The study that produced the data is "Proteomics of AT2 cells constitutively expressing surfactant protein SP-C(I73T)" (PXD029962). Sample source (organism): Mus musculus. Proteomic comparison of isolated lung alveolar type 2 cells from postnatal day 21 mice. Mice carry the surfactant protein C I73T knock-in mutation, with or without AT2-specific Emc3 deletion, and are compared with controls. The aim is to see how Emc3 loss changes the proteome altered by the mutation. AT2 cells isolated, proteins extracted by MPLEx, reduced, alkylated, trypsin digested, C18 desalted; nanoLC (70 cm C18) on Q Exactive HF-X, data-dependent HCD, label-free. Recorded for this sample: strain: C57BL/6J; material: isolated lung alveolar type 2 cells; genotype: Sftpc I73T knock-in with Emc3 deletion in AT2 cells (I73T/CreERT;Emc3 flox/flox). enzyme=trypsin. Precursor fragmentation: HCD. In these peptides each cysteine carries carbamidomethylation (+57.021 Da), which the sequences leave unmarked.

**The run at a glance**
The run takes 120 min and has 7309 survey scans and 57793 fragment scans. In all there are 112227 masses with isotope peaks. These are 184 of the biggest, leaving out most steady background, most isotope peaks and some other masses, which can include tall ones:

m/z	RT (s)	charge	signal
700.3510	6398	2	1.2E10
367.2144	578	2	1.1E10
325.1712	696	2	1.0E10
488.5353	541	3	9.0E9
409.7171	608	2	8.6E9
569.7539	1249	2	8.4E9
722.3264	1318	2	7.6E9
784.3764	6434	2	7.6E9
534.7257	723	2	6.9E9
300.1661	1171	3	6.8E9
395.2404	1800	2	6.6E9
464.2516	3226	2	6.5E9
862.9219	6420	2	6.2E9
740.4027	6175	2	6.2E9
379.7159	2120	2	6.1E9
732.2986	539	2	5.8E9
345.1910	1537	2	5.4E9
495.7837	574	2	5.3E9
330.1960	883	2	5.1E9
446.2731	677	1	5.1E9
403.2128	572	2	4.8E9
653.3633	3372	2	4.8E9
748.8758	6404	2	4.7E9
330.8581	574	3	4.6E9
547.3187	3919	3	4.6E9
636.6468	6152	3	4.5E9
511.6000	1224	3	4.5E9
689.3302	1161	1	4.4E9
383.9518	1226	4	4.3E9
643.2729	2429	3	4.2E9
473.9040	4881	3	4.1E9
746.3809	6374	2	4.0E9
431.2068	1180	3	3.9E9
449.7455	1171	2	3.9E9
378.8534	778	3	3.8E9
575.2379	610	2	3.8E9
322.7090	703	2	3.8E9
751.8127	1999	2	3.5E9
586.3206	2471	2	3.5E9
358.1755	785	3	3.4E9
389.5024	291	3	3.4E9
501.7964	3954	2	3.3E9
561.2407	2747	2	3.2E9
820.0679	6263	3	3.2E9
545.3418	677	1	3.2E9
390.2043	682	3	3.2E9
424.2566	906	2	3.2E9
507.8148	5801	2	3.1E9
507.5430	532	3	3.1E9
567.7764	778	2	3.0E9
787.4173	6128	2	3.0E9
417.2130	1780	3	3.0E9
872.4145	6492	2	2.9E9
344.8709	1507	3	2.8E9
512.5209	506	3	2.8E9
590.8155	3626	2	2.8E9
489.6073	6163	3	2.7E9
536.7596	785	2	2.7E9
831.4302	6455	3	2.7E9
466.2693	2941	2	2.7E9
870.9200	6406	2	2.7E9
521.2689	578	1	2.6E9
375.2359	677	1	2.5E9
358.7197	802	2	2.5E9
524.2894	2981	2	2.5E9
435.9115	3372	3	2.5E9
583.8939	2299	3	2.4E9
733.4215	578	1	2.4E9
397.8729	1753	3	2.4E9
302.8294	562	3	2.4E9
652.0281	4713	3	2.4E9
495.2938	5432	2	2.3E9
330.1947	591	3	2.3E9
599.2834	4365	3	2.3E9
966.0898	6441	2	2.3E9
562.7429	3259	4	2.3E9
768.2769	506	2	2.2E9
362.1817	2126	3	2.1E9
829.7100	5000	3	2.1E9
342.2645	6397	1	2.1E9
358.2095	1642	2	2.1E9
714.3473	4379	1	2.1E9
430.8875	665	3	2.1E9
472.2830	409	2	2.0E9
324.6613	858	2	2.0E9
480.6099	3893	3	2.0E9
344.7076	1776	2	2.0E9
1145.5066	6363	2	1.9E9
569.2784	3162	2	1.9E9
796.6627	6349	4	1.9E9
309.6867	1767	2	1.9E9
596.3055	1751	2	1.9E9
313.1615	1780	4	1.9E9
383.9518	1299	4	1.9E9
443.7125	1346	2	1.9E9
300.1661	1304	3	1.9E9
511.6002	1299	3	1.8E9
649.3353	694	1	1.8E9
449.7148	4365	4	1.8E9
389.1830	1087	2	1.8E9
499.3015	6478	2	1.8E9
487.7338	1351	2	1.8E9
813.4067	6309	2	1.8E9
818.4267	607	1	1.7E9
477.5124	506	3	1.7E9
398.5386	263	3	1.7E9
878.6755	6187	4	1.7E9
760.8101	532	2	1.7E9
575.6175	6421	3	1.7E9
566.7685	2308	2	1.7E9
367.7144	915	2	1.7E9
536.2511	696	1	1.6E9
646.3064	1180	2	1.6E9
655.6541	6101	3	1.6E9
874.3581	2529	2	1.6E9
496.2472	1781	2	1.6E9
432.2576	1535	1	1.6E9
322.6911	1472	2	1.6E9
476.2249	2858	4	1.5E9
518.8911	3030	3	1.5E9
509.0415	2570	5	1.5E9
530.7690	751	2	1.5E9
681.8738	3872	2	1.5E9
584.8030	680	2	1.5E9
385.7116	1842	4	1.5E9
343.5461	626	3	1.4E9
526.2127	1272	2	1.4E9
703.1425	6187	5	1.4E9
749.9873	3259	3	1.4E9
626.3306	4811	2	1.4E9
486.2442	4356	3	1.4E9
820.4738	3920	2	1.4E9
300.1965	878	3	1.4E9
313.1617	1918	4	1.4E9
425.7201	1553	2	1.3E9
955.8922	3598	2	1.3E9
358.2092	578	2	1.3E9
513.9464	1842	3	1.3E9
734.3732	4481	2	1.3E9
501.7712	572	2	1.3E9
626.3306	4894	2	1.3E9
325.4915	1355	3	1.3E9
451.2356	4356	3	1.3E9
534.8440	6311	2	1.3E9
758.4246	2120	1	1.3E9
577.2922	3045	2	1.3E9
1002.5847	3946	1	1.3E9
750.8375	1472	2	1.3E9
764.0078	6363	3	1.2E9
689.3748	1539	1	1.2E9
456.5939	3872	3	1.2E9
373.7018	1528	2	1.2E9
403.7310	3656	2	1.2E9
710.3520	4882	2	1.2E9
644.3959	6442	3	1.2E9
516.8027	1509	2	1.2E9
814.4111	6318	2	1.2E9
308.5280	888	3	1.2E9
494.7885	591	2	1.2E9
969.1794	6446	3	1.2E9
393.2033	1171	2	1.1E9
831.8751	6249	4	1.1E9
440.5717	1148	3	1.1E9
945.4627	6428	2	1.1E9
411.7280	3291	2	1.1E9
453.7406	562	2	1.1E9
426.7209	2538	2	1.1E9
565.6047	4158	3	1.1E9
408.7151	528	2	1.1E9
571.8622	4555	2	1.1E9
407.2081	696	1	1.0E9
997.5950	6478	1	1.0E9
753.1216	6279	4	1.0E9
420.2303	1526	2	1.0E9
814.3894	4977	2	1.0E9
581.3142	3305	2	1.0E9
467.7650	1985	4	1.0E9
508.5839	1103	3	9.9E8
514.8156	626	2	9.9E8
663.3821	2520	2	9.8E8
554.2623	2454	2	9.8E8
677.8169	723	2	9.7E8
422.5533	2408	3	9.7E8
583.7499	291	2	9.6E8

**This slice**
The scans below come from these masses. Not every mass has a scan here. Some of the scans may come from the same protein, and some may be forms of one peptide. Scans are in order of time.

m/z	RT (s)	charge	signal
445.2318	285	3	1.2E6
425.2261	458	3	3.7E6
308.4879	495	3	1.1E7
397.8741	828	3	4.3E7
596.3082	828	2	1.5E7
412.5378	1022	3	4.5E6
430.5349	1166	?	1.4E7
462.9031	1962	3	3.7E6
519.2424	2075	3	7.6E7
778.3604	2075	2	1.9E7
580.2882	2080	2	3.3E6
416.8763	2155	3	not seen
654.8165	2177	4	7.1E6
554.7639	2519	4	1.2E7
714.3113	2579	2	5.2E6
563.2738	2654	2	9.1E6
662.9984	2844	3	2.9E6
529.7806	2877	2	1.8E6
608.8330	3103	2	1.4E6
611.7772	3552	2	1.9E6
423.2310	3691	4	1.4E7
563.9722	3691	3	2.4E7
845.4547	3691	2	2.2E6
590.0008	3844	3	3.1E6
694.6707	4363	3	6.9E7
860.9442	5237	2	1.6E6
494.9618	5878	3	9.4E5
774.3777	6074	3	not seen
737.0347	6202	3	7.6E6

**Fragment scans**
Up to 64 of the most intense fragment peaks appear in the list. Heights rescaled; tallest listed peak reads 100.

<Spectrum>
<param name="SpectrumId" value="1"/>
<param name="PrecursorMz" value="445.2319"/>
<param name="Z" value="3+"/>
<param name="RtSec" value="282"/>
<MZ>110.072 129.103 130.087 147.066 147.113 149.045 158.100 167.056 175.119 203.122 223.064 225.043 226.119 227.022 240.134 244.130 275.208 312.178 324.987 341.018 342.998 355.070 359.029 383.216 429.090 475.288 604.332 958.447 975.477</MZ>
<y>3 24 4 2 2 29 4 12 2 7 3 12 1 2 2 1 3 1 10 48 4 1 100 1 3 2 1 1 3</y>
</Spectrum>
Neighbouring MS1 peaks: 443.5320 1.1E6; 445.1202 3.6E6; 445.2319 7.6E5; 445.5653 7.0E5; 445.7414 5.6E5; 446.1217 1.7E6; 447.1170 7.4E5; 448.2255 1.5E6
Top candidate: MVKDQQEAEKK
Conf.: high, 90%
Protein: Cytoplasmic dynein 1 heavy chain 1 (Dync1h1, Q9JHU4)
Fragment matches: 147.113 y1, 275.208 y2, 475.288 y4, 604.332 y5, 975.477 y8, 129.103 y1-18, 130.087 y1-17, 958.447 y8-17, 203.122 a2

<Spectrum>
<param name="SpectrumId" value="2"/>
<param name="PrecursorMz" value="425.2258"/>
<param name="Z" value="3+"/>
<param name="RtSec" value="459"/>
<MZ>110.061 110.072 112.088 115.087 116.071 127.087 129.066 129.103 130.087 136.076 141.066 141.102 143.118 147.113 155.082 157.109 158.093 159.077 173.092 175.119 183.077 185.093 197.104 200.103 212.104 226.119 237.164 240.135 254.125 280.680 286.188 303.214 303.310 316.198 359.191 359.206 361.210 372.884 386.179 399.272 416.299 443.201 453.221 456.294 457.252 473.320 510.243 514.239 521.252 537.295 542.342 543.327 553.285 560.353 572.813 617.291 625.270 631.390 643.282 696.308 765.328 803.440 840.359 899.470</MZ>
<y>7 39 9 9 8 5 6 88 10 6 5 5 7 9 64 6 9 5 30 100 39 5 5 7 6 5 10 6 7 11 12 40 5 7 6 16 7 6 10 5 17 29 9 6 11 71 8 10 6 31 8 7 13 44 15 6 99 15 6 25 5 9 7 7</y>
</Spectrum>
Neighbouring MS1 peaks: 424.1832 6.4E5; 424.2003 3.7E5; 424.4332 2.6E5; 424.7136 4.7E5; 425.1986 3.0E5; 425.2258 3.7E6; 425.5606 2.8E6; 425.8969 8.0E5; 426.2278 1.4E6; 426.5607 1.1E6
Top candidate: EAGGRGDASGLKR
Conf.: very high, 99%
Protein: Mitochondrial import receptor subunit TOM70 (Tomm70, Q9CZW5)
Fragment matches: 175.119 y1, 303.214 y2, 416.299 y3, 473.320 y4, 237.164 y4^2, 560.353 y5, 280.680 y5^2, 631.390 y6, 316.198 y6^2, 803.440 y8, 537.295 y11^2, 572.813 y12^2, 643.282 b7, 157.109 y1-18, 158.093 y1-17, 286.188 y2-17, 399.272 y3-17, 456.294 y4-17, 542.342 y5-18, 543.327 y5-17, 183.077 b2-18, 453.221 b5-18, 510.243 b6-18, 625.270 b7-18, 696.308 b8-18, 840.359 b10-18, 173.092 a2, 129.066 int. AG, 141.066 int. AS-18, 159.077 int. AS, 386.179 int. GRGD, 112.088 imm R-17

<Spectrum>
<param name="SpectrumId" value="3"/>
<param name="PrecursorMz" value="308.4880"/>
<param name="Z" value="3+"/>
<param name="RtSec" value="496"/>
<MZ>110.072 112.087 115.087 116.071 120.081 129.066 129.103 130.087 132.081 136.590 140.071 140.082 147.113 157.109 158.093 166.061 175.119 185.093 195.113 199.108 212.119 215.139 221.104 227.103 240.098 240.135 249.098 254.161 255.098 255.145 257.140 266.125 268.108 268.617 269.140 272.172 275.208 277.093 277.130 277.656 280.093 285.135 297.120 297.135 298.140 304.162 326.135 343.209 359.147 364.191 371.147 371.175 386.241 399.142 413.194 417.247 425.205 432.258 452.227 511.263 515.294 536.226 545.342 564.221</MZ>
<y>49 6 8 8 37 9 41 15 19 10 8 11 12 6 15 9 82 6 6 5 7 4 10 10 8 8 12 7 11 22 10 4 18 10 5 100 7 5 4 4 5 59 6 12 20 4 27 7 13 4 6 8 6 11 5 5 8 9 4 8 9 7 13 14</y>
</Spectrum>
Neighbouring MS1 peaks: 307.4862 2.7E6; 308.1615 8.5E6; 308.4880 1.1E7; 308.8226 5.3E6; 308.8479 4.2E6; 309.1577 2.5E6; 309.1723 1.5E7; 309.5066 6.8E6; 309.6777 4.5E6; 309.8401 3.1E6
Top candidate: FHQQ[Ammonia-loss]GAPR
Conf.: low, 55%
Protein: Lamin-B1 (Lmnb1, P14733), if the peptide is right
Fragment matches: 175.119 y1, 272.172 y2, 136.590 y2^2, 343.209 y3, 511.263 y5, 285.135 b2, 413.194 b3, 157.109 y1-18, 158.093 y1-17, 254.161 y2-18, 255.145 y2-17, 564.221 b5-17, 257.140 a2, 129.066 int. GA, 240.098 int. QQ[Ammonia-loss], 266.125 int. HQ, 297.120 int. QQ[Ammonia-loss]G, 110.072 imm H, 112.087 imm R-17, 120.081 imm F

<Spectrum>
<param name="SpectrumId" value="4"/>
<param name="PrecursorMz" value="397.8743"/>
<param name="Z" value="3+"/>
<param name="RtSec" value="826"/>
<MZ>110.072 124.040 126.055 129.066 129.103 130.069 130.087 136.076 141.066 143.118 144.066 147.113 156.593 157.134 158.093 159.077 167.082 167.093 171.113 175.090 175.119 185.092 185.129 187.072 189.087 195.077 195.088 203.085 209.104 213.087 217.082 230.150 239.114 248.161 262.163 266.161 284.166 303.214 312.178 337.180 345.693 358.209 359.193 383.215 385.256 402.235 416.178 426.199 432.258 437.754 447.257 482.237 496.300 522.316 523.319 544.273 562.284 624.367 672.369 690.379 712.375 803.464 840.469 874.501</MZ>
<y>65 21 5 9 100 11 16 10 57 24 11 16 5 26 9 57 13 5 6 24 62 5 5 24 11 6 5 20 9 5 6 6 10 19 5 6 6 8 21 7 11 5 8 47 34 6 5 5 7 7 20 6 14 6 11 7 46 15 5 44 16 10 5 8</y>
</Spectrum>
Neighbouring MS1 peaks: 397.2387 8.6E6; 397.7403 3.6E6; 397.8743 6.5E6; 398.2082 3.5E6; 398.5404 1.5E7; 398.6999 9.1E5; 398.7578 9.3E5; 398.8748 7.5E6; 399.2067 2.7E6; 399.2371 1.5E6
Top candidate: GEMAIKDAQTK
Conf.: very high, 99%
Protein: Keratin, type II cytoskeletal 8 (Krt8, P11679) (or a close relative)
Fragment matches: 147.113 y1, 248.161 y2, 447.257 y4, 562.284 y5, 690.379 y6, 345.693 y6^2, 803.464 y7, 402.235 y7^2, 874.501 y8, 437.754 y8^2, 187.072 b2, 129.103 y1-18, 130.087 y1-17, 230.150 y2-18, 358.209 y3-18, 359.193 y3-17, 544.273 y5-18, 672.369 y6-18, 337.180 y6-17^2, 159.077 a2, 416.178 int. DAQT
Apparently also in the isolation window: DTHKSEIAHR, charge 3, m/z 398.54; its peaks: 175.119 y1, 217.082 b2, 312.178 y2, 383.215 y3, 482.237 b4, 496.300 y4, 712.375 y6, 840.469 y7

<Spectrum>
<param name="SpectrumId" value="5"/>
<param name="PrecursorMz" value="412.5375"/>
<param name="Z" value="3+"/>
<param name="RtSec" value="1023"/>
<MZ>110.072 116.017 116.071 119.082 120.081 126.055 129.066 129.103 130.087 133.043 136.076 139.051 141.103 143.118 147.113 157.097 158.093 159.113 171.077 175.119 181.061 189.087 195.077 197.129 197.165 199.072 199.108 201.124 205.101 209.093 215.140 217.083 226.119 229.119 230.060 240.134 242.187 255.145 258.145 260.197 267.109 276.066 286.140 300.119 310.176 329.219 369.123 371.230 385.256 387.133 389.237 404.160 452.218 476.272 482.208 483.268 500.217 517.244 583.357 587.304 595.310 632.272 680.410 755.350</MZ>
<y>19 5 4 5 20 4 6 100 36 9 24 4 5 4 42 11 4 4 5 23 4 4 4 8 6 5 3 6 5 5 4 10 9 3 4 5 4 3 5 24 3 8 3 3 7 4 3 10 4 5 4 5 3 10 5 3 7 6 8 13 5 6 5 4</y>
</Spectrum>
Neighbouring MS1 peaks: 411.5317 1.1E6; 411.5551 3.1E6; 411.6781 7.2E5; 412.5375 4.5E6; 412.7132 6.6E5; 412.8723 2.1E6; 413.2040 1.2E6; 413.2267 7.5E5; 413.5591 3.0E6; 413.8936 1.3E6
Top candidate: CDKLDQSEIK
Conf.: very high, 99%
Protein: Dedicator of cytokinesis protein 9 (Dock9, Q8BIK4)
Fragment matches: 147.113 y1, 260.197 y2, 389.237 y3, 476.272 y4, 276.066 b2, 404.160 b3, 517.244 b4, 632.272 b5, 129.103 y1-18, 130.087 y1-17, 242.187 y2-18, 371.230 y3-18, 587.304 y5-17, 387.133 b3-17, 500.217 b4-17, 133.043 a1

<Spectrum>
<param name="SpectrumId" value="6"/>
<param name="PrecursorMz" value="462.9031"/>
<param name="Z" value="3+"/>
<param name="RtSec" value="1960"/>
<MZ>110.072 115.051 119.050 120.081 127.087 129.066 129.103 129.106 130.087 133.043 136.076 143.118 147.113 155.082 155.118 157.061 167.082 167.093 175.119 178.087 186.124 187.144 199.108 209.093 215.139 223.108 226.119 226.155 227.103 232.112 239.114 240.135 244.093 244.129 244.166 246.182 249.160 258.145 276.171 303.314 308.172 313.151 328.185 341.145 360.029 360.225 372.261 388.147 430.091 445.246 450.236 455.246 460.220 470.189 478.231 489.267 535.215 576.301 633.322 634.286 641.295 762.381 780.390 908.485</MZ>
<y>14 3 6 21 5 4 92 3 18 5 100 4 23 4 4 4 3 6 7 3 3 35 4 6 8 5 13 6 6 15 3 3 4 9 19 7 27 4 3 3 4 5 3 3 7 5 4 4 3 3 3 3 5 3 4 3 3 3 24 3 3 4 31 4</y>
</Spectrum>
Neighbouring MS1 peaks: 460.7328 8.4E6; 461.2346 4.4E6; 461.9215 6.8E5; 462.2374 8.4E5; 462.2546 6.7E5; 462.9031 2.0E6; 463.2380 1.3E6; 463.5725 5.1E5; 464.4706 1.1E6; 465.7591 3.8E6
Top candidate: LYSDKFGSENVK
Conf.: very high, 99%
Protein: Dedicator of cytokinesis protein 9 (Dock9, Q8BIK4)
Fragment matches: 147.113 y1, 246.182 y2, 360.225 y3, 489.267 y4, 576.301 y5, 633.322 y6, 780.390 y7, 908.485 y8, 129.103 y1-18, 130.087 y1-17, 762.381 y7-18, 249.160 a2, 244.093 int. EN, 244.129 int. DK, 276.171 int. KF, 388.147 int. GSEN, 478.231 int. SDKF, 120.081 imm F, 136.076 imm Y

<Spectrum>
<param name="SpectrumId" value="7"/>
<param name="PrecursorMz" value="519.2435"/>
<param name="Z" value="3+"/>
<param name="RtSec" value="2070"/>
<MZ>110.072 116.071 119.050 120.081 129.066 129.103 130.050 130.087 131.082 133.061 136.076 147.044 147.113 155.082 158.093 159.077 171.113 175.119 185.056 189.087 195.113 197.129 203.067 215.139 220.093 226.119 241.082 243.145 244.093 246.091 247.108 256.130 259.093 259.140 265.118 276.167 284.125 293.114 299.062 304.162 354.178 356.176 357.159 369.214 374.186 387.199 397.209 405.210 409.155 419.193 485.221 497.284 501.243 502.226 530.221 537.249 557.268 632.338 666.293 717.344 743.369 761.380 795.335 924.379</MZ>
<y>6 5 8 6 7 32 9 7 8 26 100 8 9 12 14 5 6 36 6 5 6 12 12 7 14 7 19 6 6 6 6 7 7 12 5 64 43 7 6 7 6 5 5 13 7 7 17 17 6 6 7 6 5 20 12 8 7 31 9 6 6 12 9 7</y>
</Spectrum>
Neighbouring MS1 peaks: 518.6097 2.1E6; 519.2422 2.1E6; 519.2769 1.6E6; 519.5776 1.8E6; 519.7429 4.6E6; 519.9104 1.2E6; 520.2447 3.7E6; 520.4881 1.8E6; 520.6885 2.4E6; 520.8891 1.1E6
Top candidate: KNMYEEEINETR
Conf.: very high, 99%
Protein: Lamin-B1 (Lmnb1, P14733)
Fragment matches: 175.119 y1, 276.167 y2, 405.210 y3, 632.338 y5, 761.380 y6, 243.145 b2, 374.186 b3, 537.249 b4, 666.293 b5, 795.335 b6, 924.379 b7, 158.093 y1-17, 259.140 y2-17, 387.199 y3-18, 501.243 y4-18, 502.226 y4-17, 743.369 y6-18, 226.119 b2-17, 356.176 b3-18, 357.159 b3-17, 241.082 int. EE-18, 244.093 int. NE, 246.091 int. NM, 259.093 int. EE, 265.118 int. YE-28, 293.114 int. YE, 409.155 int. NMY, 136.076 imm Y

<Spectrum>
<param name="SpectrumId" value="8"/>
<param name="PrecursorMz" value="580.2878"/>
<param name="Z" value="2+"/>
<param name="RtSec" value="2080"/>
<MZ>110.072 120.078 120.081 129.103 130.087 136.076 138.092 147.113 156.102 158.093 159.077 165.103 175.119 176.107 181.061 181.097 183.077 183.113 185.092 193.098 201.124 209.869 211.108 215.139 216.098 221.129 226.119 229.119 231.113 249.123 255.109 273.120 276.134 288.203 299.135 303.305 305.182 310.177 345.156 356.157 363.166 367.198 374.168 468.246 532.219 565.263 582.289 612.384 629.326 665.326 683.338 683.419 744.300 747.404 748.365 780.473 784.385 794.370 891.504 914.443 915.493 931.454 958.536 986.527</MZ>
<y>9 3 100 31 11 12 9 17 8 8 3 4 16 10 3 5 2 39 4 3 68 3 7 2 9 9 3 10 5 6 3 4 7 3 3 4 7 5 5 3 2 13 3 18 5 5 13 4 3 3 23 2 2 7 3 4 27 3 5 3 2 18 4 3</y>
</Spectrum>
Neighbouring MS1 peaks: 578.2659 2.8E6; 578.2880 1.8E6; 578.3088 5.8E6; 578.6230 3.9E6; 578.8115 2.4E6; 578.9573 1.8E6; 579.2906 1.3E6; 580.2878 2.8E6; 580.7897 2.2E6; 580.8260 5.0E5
Top candidate: EVFTTNTGYK
Conf.: very high, 99%
Protein: Intraflagellar transport protein 52 homolog (Ift52, Q62559)
Fragment matches: 147.113 y1, 310.177 y2, 367.198 y3, 468.246 y4, 582.289 y5, 683.338 y6, 784.385 y7, 931.454 y8, 229.119 b2, 129.103 y1-18, 130.087 y1-17, 565.263 y5-17, 665.326 y6-18, 211.108 b2-18, 201.124 a2, 159.077 int. TG, 216.098 int. TN, 221.129 int. FT-28, 231.113 int. FT-18, 249.123 int. FT, 255.109 int. NTG-18, 273.120 int. NTG, 374.168 int. TNTG, 120.081 imm F, 136.076 imm Y

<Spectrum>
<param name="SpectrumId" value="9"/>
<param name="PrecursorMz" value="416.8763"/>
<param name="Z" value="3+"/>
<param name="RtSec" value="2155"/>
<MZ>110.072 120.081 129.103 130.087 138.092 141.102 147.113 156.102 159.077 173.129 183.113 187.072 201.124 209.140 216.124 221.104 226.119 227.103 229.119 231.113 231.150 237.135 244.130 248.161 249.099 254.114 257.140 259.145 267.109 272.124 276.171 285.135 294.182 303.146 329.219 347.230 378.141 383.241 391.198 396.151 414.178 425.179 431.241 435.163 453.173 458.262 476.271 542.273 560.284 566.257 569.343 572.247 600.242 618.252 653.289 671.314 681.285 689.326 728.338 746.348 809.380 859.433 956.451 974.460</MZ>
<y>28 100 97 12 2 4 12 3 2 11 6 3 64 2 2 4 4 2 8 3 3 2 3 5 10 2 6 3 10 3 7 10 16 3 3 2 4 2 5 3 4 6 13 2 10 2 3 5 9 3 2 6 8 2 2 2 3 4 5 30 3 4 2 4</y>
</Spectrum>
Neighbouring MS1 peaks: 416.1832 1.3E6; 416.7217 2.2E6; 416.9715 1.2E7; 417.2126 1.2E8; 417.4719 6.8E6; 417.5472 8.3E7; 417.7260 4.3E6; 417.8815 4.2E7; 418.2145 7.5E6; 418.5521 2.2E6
Top candidate: KM[Oxidation]QREHEFK
Conf.: moderate, 80%
Other candidates: KM[Oxidation]QREEHFK (very low, 5%)
Two adjacent residues could be the other way round.
Protein: Uncharacterized protein C4orf54 homolog (E0CYV9), if the peptide is right
Fragment matches (first sequence): 147.113 y1, 294.182 y2, 560.284 y4, 689.326 b5, 129.103 y1-18, 130.087 y1-17, 276.171 y2-18, 542.273 y4-18, 671.314 y5-18, 956.451 y7-17, 809.380 b6-17, 378.141 int. EHE-18, 396.151 int. EHE, 414.178 int. HEF, 110.072 imm H, 120.081 imm F

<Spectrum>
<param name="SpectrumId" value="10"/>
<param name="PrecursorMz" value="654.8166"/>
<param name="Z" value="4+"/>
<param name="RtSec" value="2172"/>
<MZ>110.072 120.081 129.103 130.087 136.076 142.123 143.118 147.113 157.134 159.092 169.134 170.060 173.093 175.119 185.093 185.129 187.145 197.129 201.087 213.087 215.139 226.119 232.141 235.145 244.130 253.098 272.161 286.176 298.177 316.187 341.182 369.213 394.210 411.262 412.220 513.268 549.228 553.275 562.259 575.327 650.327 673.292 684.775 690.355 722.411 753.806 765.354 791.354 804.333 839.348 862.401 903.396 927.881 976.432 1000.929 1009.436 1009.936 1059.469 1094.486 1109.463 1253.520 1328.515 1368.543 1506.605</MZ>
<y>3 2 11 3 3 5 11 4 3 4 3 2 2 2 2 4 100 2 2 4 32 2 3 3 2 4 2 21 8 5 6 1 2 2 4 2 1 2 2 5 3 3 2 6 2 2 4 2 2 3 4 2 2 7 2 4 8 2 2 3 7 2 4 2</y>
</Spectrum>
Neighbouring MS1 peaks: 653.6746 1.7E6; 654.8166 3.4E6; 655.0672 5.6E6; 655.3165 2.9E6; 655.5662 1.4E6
Top candidate: TITIAVPDKATHDGSSCGDDRNSAK
Conf.: very high, 99%
Protein: Lysosome-associated membrane glycoprotein 2 (Lamp2, P17047)
Fragment matches: 147.113 y1, 575.327 y5, 690.355 y6, 862.401 y8, 1109.463 y10, 1253.520 y12, 1368.543 y13, 684.775 y13^2, 839.348 y16^2, 903.396 y17^2, 1009.436 y19^2, 673.292 y19^3, 1094.486 y21^2, 215.139 b2, 316.187 b3, 129.103 y1-18, 130.087 y1-17, 1000.929 y19-17^2, 197.129 b2-18, 298.177 b3-18, 411.262 b4-18, 187.145 a2, 157.134 int. IA-28, 173.093 int. AT, 185.093 int. PD-28, 185.129 int. IA, 213.087 int. PD, 244.130 int. DK, 286.176 int. TIA, 341.182 int. PDK, 412.220 int. PDKA, 513.268 int. PDKAT, 650.327 int. PDKATH, 110.072 imm H, 1009.936 y19^2 13C

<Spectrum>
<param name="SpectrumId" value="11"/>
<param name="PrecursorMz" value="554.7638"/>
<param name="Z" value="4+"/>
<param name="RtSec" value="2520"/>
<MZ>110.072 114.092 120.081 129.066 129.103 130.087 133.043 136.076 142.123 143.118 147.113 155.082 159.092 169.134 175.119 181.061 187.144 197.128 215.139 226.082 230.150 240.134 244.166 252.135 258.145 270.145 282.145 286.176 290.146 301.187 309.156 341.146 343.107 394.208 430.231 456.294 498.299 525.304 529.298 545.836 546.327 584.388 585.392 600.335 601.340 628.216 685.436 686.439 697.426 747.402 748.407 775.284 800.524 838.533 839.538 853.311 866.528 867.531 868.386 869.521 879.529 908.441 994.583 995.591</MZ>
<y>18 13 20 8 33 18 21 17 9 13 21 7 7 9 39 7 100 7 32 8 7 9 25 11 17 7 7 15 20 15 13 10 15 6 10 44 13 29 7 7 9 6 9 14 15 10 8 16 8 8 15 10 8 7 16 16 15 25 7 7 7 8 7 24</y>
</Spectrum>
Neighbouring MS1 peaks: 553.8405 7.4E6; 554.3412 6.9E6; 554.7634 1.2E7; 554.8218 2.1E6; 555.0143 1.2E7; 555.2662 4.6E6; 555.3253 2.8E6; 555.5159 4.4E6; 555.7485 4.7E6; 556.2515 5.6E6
Relative to scan 10, the neutral mass is about 400.21 Da lighter. Shared peaks include that scan's b2. Shifted by that mass: scan 10's y5 to 175.119 (y1 here), y6 to 290.146 (y2 here), y12 to 853.311 (y8 here).
Top candidate: TITIAVPDKATHDGSSCGDDR
Conf.: low, 60%
Protein: Lysosome-associated membrane glycoprotein 2 (Lamp2, P17047), if the peptide is right
Fragment matches: 175.119 y1, 290.146 y2, 853.311 y8, 215.139 b2, 197.128 b2-18, 187.144 a2, 286.176 int. TIA, 301.187 int. KAT, 110.072 imm H, 133.043 imm C(cam)

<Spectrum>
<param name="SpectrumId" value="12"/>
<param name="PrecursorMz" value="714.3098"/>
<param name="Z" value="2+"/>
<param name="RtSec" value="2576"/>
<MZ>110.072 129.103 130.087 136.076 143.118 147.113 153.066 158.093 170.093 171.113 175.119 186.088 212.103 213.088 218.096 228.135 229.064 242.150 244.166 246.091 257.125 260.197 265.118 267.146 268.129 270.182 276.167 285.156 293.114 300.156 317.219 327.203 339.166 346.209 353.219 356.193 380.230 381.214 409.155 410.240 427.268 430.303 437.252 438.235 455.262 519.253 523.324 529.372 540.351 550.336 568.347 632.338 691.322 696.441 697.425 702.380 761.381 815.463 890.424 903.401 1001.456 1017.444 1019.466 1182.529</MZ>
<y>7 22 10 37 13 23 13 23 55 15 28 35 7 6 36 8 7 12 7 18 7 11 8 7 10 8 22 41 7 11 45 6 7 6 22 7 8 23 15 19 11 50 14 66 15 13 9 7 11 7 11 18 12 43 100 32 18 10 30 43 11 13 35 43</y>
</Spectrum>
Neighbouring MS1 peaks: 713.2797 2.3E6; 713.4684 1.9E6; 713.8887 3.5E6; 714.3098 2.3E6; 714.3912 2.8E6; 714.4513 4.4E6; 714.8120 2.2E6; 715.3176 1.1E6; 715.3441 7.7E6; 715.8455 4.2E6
Against scan 7, the neutral mass is about 128.10 Da lighter. Shared peaks include scan 7's y1, y2, y5 and y6. Shifted by that mass: that scan's b4 to 409.155 (b3 here).
Top candidate: NMYEEEINETR
Conf.: very high, 99%
Protein: Lamin-B1 (Lmnb1, P14733)
Fragment matches: 175.119 y1, 276.167 y2, 519.253 y4, 632.338 y5, 761.381 y6, 890.424 y7, 1019.466 y8, 1182.529 y9, 246.091 b2, 409.155 b3, 158.093 y1-17, 1001.456 y8-18, 229.064 b2-17, 218.096 a2, 136.076 imm Y

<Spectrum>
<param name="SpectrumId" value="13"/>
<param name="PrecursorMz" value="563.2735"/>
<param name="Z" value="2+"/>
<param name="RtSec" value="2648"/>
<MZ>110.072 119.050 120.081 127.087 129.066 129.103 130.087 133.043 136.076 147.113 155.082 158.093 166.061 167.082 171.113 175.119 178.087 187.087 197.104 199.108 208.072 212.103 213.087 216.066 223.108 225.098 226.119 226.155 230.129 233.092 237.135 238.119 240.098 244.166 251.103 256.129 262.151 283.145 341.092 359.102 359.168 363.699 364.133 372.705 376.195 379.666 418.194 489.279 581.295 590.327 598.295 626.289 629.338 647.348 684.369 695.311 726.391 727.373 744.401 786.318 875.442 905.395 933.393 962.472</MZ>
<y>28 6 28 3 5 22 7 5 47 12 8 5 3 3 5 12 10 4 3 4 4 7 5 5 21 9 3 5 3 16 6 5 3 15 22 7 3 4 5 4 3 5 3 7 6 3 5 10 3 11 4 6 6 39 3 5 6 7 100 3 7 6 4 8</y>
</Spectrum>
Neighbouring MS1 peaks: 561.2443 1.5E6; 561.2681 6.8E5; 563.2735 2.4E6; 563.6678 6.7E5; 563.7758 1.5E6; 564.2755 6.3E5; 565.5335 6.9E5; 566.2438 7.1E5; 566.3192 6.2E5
Top candidate: YSMPGTLNSR
Conf.: very high, 99%
Protein: PDZ and LIM domain protein 2 (Pdlim2, Q8R1G6)
Fragment matches: 175.119 y1, 262.151 y2, 376.195 y3, 489.279 y4, 590.327 y5, 647.348 y6, 744.401 y7, 372.705 y7^2, 875.442 y8, 962.472 y9, 251.103 b2, 158.093 y1-17, 359.168 y3-17, 629.338 y6-18, 726.391 y7-18, 727.373 y7-17, 363.699 y7-18^2, 233.092 b2-18, 364.133 b3-18, 223.108 a2, 127.087 int. PG-28, 155.082 int. PG, 238.119 int. PGT-18, 256.129 int. PGT, 136.076 imm Y

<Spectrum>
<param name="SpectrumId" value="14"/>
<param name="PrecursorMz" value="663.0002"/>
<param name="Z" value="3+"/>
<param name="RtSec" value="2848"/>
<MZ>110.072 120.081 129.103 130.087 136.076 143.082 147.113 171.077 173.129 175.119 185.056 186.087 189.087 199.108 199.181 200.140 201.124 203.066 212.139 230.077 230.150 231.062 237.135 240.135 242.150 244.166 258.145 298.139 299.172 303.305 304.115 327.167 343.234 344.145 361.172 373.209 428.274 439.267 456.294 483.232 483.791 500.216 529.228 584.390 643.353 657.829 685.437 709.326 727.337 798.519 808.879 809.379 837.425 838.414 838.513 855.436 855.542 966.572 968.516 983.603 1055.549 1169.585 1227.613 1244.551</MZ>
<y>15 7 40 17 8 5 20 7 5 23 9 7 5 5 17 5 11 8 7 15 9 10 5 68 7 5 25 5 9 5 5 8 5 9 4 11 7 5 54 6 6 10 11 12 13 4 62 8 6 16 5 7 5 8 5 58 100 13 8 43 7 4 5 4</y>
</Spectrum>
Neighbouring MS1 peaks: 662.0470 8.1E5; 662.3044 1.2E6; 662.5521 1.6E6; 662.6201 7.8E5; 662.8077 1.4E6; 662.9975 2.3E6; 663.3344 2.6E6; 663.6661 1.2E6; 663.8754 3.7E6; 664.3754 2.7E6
Top candidate: GSLISTDSGNSLPDRNPEK
Conf.: very high, 99%
Protein: Dedicator of cytokinesis protein 9 (Dock9, Q8BIK4)
Fragment matches: 147.113 y1, 373.209 y3, 643.353 y5, 855.436 y7, 968.516 y8, 1055.549 y9, 1169.585 y10, 808.879 y15^2, 258.145 b3, 129.103 y1-18, 130.087 y1-17, 837.425 y7-18, 838.414 y7-17, 240.135 b3-18, 230.150 a3, 304.115 int. STD, 483.232 int. PDRN, 709.326 int. PDRNPE, 809.379 y15^2 13C

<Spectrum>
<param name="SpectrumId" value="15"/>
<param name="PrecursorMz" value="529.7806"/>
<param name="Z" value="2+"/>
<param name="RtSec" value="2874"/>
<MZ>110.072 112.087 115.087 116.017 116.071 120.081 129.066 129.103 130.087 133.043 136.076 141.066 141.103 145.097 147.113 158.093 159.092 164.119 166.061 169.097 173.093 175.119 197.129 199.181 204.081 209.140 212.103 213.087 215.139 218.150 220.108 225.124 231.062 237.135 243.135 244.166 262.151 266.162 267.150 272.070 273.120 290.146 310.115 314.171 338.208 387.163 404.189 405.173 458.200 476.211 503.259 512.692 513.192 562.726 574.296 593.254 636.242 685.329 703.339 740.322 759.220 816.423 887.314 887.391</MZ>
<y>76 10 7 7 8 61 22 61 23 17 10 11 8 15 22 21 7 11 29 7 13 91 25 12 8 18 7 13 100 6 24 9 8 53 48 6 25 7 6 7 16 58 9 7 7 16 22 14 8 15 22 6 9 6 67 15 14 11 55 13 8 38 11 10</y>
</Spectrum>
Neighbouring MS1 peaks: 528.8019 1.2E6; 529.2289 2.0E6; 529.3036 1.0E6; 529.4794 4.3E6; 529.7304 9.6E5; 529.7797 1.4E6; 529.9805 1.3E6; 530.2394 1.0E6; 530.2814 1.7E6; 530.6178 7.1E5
Top candidate: ELLEAVNDR
Conf.: very high, 99%
Protein: Protein PML (Pml, Q60953)
Fragment matches: 175.119 y1, 290.146 y2, 404.189 y3, 503.259 y4, 574.296 y5, 703.339 y6, 816.423 y7, 243.135 b2, 158.093 y1-17, 273.120 y2-17, 387.163 y3-17, 685.329 y6-18, 225.124 b2-18, 338.208 b3-18, 215.139 a2, 314.171 int. LEA, 112.087 imm R-17

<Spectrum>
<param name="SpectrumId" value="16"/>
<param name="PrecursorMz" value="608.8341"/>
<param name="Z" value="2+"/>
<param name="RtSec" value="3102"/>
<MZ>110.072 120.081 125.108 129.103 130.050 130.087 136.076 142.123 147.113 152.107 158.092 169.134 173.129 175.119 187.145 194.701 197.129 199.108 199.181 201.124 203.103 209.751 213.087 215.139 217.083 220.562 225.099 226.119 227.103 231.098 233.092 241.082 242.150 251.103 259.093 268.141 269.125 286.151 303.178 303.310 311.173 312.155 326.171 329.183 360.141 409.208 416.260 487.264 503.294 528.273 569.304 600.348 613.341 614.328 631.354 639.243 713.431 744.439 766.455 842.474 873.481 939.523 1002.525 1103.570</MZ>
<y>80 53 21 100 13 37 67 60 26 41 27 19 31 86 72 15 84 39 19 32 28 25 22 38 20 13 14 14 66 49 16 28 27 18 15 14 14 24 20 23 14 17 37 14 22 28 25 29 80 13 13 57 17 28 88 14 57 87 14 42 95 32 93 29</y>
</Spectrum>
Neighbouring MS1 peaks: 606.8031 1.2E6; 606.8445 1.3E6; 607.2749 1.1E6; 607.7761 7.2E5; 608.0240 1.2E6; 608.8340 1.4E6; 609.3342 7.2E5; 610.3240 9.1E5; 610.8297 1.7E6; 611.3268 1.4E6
Top candidate: LTEELQSLQR
Conf.: very high, 99%
Protein: Centriolin (Cntrl, A2AL36)
Fragment matches: 175.119 y1, 303.178 y2, 416.260 y3, 503.294 y4, 631.354 y5, 744.439 y6, 873.481 y7, 1002.525 y8, 1103.570 y9, 215.139 b2, 158.092 y1-17, 286.151 y2-17, 613.341 y5-18, 614.328 y5-17, 197.129 b2-18, 326.171 b3-18, 187.145 a2, 311.173 int. LQS-18, 329.183 int. LQS, 360.141 int. TEE
Apparently also in the isolation window: YDPEIIQSPR, charge 2, m/z 609.32; its peaks: 487.264 y4, 600.348 y5, 713.431 y6, 842.474 y7, 939.523 y8

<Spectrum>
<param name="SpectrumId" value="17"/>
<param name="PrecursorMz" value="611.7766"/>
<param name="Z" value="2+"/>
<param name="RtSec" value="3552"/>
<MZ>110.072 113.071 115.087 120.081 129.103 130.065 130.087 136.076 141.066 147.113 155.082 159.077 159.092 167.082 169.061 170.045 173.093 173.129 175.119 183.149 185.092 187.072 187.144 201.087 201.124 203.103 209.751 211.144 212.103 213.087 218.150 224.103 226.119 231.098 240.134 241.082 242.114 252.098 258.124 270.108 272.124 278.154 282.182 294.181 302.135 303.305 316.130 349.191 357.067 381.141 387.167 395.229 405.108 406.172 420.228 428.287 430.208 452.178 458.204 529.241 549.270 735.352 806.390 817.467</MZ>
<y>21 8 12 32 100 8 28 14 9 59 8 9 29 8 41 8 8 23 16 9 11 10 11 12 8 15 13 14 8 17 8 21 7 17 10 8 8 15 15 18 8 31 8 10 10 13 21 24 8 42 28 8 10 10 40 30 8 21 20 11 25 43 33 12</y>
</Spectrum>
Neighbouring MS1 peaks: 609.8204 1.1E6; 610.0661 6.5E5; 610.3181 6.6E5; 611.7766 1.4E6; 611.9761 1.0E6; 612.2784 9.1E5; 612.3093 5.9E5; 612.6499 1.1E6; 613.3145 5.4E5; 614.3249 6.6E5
Top candidate: EGTEAWEAAMK
Conf.: very high, 99%
Protein: Cytoplasmic dynein 1 heavy chain 1 (Dync1h1, Q9JHU4)
Fragment matches: 147.113 y1, 278.154 y2, 349.191 y3, 420.228 y4, 549.270 y5, 735.352 y6, 806.390 y7, 187.072 b2, 129.103 y1-18, 130.087 y1-17, 169.061 b2-18, 270.108 b3-18, 159.077 a2, 272.124 int. EAA, 302.135 int. TEA, 387.167 int. EAW, 458.204 int. AWEA, 159.092 imm W

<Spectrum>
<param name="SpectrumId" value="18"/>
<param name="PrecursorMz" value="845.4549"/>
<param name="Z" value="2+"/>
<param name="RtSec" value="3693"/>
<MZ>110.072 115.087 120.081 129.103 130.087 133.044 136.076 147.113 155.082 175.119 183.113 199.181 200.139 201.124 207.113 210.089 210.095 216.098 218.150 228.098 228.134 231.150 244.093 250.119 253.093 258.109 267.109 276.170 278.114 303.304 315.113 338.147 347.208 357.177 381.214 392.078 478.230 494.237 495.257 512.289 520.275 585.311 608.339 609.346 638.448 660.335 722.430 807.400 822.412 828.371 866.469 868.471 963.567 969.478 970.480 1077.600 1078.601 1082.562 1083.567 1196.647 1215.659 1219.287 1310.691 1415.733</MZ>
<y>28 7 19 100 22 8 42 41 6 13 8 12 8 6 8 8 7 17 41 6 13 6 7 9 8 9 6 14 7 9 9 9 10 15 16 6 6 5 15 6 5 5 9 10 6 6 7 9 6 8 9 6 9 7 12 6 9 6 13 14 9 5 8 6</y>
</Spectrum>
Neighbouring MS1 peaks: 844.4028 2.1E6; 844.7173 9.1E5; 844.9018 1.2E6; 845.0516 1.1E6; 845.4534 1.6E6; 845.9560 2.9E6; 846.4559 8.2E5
Top candidate: FKAEHDQLLLNYAK
Conf.: very high, 99%
Protein: Lamin-B1 (Lmnb1, P14733)
Fragment matches: 147.113 y1, 218.150 y2, 381.214 y3, 495.257 y4, 608.339 y5, 1077.600 y9, 276.170 b2, 347.208 b3, 969.478 b8, 1082.562 b9, 129.103 y1-18, 130.087 y1-17, 200.139 y2-18, 201.124 y2-17, 478.230 y4-17, 1196.647 y10-18, 338.147 int. AEH, 357.177 int. DQL, 494.237 int. HDQL, 110.072 imm H, 120.081 imm F, 136.076 imm Y

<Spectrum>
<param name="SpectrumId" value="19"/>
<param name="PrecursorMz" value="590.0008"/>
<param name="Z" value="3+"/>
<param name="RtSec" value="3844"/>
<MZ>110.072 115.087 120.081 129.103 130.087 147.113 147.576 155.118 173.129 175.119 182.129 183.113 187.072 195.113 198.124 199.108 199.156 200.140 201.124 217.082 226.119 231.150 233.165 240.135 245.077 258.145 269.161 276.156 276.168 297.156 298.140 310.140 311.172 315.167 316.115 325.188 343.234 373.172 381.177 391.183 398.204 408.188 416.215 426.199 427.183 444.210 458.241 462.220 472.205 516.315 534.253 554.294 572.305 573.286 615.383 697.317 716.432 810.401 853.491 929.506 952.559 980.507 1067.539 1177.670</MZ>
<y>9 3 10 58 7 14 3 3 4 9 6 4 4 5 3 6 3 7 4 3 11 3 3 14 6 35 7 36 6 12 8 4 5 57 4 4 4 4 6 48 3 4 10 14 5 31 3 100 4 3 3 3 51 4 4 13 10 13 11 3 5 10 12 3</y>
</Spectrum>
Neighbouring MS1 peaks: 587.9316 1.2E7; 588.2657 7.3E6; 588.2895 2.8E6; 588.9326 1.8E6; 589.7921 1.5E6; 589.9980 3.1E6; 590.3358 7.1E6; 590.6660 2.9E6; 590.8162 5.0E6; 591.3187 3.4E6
Top candidate: KFLSDPQVHTVLVER
Conf.: high, 90%
Protein: Cytoplasmic dynein 1 heavy chain 1 (Dync1h1, Q9JHU4)
Fragment matches: 175.119 y1, 516.315 y4, 615.383 y5, 716.432 y6, 853.491 y7, 952.559 y8, 1177.670 y10, 276.168 b2, 110.072 imm H, 120.081 imm F

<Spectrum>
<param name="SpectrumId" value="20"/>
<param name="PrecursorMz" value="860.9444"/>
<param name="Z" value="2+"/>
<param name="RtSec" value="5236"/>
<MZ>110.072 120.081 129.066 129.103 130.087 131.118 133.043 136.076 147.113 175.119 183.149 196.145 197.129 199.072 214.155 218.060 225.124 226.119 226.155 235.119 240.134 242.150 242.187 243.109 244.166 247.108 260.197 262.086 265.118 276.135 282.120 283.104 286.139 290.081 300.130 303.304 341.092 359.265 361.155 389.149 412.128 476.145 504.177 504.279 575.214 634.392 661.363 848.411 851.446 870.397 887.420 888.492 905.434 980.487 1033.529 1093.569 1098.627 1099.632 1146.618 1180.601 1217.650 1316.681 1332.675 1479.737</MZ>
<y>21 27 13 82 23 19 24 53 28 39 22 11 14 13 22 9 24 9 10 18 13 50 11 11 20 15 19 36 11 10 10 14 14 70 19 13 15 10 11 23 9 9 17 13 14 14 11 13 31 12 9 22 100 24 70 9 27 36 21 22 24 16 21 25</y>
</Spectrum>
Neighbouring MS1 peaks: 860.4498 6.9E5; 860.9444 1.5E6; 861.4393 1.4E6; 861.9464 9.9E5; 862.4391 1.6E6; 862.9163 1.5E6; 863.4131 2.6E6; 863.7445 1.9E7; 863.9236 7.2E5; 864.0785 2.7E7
Top candidate: IQNGQSLEGCFQVIK
Conf.: very high, 99%
Protein: Ubiquitin-like modifier-activating enzyme 6 (Uba6, Q8C7R4)
Fragment matches: 147.113 y1, 260.197 y2, 359.265 y3, 634.392 y5, 851.446 y7, 980.487 y8, 1093.569 y9, 1180.601 y10, 1479.737 y13, 242.150 b2, 129.103 y1-18, 130.087 y1-17, 242.187 y2-18, 225.124 b2-17, 214.155 a2, 300.130 int. QNG, 120.081 imm F, 133.043 imm C(cam)

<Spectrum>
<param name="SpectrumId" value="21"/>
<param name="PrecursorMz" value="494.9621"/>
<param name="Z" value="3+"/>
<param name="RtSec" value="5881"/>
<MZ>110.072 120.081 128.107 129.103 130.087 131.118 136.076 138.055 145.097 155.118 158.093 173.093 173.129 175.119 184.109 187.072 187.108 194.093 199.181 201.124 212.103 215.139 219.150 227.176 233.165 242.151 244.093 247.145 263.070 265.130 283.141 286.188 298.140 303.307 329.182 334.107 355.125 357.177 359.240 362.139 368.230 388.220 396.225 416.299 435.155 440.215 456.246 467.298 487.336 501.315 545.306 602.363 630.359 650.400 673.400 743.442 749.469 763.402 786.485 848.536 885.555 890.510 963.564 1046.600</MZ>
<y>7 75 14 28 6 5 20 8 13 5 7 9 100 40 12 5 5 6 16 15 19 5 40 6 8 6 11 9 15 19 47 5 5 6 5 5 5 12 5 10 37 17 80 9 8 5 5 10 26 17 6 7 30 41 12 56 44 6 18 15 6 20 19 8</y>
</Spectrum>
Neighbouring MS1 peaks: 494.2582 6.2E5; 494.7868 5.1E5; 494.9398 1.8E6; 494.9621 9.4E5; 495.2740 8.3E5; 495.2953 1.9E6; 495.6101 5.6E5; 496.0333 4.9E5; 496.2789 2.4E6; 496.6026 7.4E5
Top candidate: IQDAGLVLADALRK
Conf.: high, 90%
Protein: Hydroxyacid-oxoacid transhydrogenase, mitochondrial (Adhfe1, Q8R0N6)
Fragment matches: 416.299 y3, 487.336 y4, 602.363 y5, 673.400 y6, 786.485 y7, 885.555 y8, 242.151 b2, 357.177 b3, 129.103 y1-18, 130.087 y1-17, 286.188 y2-17, 329.182 a3
Apparently also in the isolation window: VFLENVIR, charge 2, m/z 495.30; its peaks: 175.119 y1, 247.145 b2, 501.315 y4, 630.359 y5, 743.442 y6, 890.510 y7

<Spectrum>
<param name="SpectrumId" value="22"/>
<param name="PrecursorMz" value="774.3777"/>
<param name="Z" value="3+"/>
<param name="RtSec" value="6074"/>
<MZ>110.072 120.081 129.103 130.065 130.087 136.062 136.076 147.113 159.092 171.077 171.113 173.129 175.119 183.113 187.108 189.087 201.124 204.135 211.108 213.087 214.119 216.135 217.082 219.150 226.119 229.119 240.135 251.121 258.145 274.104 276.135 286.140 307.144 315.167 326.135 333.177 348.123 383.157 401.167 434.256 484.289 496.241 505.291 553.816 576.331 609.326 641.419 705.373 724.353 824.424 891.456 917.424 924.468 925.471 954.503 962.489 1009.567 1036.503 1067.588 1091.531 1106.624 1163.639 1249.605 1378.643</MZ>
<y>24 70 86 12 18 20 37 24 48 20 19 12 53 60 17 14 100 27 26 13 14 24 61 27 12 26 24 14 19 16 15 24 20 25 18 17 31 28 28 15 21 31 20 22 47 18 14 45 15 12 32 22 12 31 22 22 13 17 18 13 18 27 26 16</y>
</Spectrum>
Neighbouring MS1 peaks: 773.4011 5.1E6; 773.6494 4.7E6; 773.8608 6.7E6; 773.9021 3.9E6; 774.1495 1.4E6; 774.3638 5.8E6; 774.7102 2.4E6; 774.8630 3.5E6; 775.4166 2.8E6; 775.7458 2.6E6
Top candidate: EVDGLDVSKEGTEAWEAAMKR
Conf.: very high, 99%
Protein: Cytoplasmic dynein 1 heavy chain 1 (Dync1h1, Q9JHU4)
Fragment matches: 175.119 y1, 434.256 y3, 505.291 y4, 576.331 y5, 705.373 y6, 891.456 y7, 962.489 y8, 1091.531 y9, 1249.605 y11, 1378.643 y12, 229.119 b2, 401.167 b4, 211.108 b2-18, 326.135 b3-18, 383.157 b4-18, 496.241 b5-18, 925.471 b9-18, 201.124 a2, 286.140 int. DGL, 315.167 int. KEG, 159.092 imm W

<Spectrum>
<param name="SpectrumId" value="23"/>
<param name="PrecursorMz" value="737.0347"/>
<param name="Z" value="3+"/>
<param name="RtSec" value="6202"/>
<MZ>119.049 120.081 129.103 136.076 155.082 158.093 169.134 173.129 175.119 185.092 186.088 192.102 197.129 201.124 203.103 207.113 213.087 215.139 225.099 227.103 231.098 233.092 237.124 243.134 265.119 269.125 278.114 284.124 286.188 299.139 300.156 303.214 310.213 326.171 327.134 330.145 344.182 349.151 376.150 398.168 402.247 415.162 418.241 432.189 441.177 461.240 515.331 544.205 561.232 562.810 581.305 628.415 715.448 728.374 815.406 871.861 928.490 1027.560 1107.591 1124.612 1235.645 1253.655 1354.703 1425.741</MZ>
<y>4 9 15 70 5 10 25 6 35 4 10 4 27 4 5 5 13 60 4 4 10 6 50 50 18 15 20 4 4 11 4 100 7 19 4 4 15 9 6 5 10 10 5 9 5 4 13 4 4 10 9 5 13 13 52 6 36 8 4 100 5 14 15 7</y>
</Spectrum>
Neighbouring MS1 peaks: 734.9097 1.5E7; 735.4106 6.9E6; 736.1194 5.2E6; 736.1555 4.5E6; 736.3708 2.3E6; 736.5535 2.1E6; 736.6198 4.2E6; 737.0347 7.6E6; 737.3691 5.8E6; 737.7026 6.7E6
Top candidate: LETYYNATEPVISFYDKR
Conf.: very high, 99%
Protein: Adenylate kinase isoenzyme 1 (Ak1, Q9R0Y5)
Fragment matches: 175.119 y1, 303.214 y2, 418.241 y3, 581.305 y4, 728.374 y5, 815.406 y6, 928.490 y7, 1027.560 y8, 1124.612 y9, 562.810 y9^2, 1253.655 y10, 1354.703 y11, 1425.741 y12, 243.134 b2, 344.182 b3, 158.093 y1-17, 286.188 y2-17, 1107.591 y9-17, 1235.645 y10-18, 326.171 b3-18, 215.139 a2, 169.134 int. PV-28, 173.129 int. IS-28, 186.088 int. NA, 197.129 int. PV, 201.124 int. IS, 203.103 int. ET-28, 213.087 int. ET-18, 227.103 int. EP, 231.098 int. ET, 237.124 int. TY-28, 265.119 int. TY, 278.114 int. YN, 299.139 int. YY-28, 310.213 int. PVI, 327.134 int. YY, 349.151 int. YNA, 441.177 int. YYN, 120.081 imm F, 136.076 imm Y

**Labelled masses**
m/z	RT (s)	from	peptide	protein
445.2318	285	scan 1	MVKDQQEAEKK	Dync1h1
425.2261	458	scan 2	EAGGRGDASGLKR	Tomm70
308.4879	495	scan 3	FHQQ[Ammonia-loss]GAPR (uncertain)	Lmnb1, if the peptide is right
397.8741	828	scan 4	GEMAIKDAQTK	Krt8 (or a close relative)
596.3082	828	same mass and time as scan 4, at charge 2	GEMAIKDAQTK	Krt8 (or a close relative)
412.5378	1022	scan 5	CDKLDQSEIK	Dock9
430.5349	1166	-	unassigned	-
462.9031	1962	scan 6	LYSDKFGSENVK	Dock9
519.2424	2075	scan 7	KNMYEEEINETR	Lmnb1
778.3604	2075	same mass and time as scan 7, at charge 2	KNMYEEEINETR	Lmnb1
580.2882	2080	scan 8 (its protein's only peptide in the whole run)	EVFTTNTGYK	Ift52 (rests on one peptide)
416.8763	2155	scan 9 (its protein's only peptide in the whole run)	KM[Oxidation]QREHEFK (uncertain)	Uncharacterized protein C4orf54 homolog (E0CYV9), if the peptide is right (rests on one peptide)
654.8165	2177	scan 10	TITIAVPDKATHDGSSCGDDRNSAK	Lamp2
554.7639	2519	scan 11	TITIAVPDKATHDGSSCGDDR (uncertain)	Lamp2, if the peptide is right
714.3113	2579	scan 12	NMYEEEINETR	Lmnb1
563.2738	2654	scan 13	YSMPGTLNSR	Pdlim2
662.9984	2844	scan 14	GSLISTDSGNSLPDRNPEK	Dock9
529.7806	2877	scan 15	ELLEAVNDR	Pml
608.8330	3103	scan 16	LTEELQSLQR	Cntrl
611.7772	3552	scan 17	EGTEAWEAAMK	Dync1h1
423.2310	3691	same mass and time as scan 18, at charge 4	FKAEHDQLLLNYAK	Lmnb1
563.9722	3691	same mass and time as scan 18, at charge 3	FKAEHDQLLLNYAK	Lmnb1
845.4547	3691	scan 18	FKAEHDQLLLNYAK	Lmnb1
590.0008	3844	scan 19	KFLSDPQVHTVLVER	Dync1h1
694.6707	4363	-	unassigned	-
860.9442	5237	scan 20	IQNGQSLEGCFQVIK	Uba6
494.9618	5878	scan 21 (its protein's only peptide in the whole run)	IQDAGLVLADALRK	Adhfe1 (rests on one peptide)
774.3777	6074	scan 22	EVDGLDVSKEGTEAWEAAMKR	Dync1h1
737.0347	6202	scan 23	LETYYNATEPVISFYDKR	Ak1

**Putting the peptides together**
- Scans 1, 17, 19 and 22: 4 peptides of Cytoplasmic dynein 1 heavy chain 1 (Dync1h1, Q9JHU4). These scans cover residues 65-79, 530-550 and 3241-3251 of its 4644 residues.
- Scans 5, 6 and 14: 3 peptides of Dedicator of cytokinesis protein 9 (Dock9, Q8BIK4). These scans cover residues 1263-1281, 1301-1310 and 1821-1832 of its 2055 residues.
- Scans 7, 12 and 18: 3 peptides of Lamin-B1 (Lmnb1, P14733). These scans cover residues 111-124 and 210-221 of its 588 residues. Scan 3 may belong here too.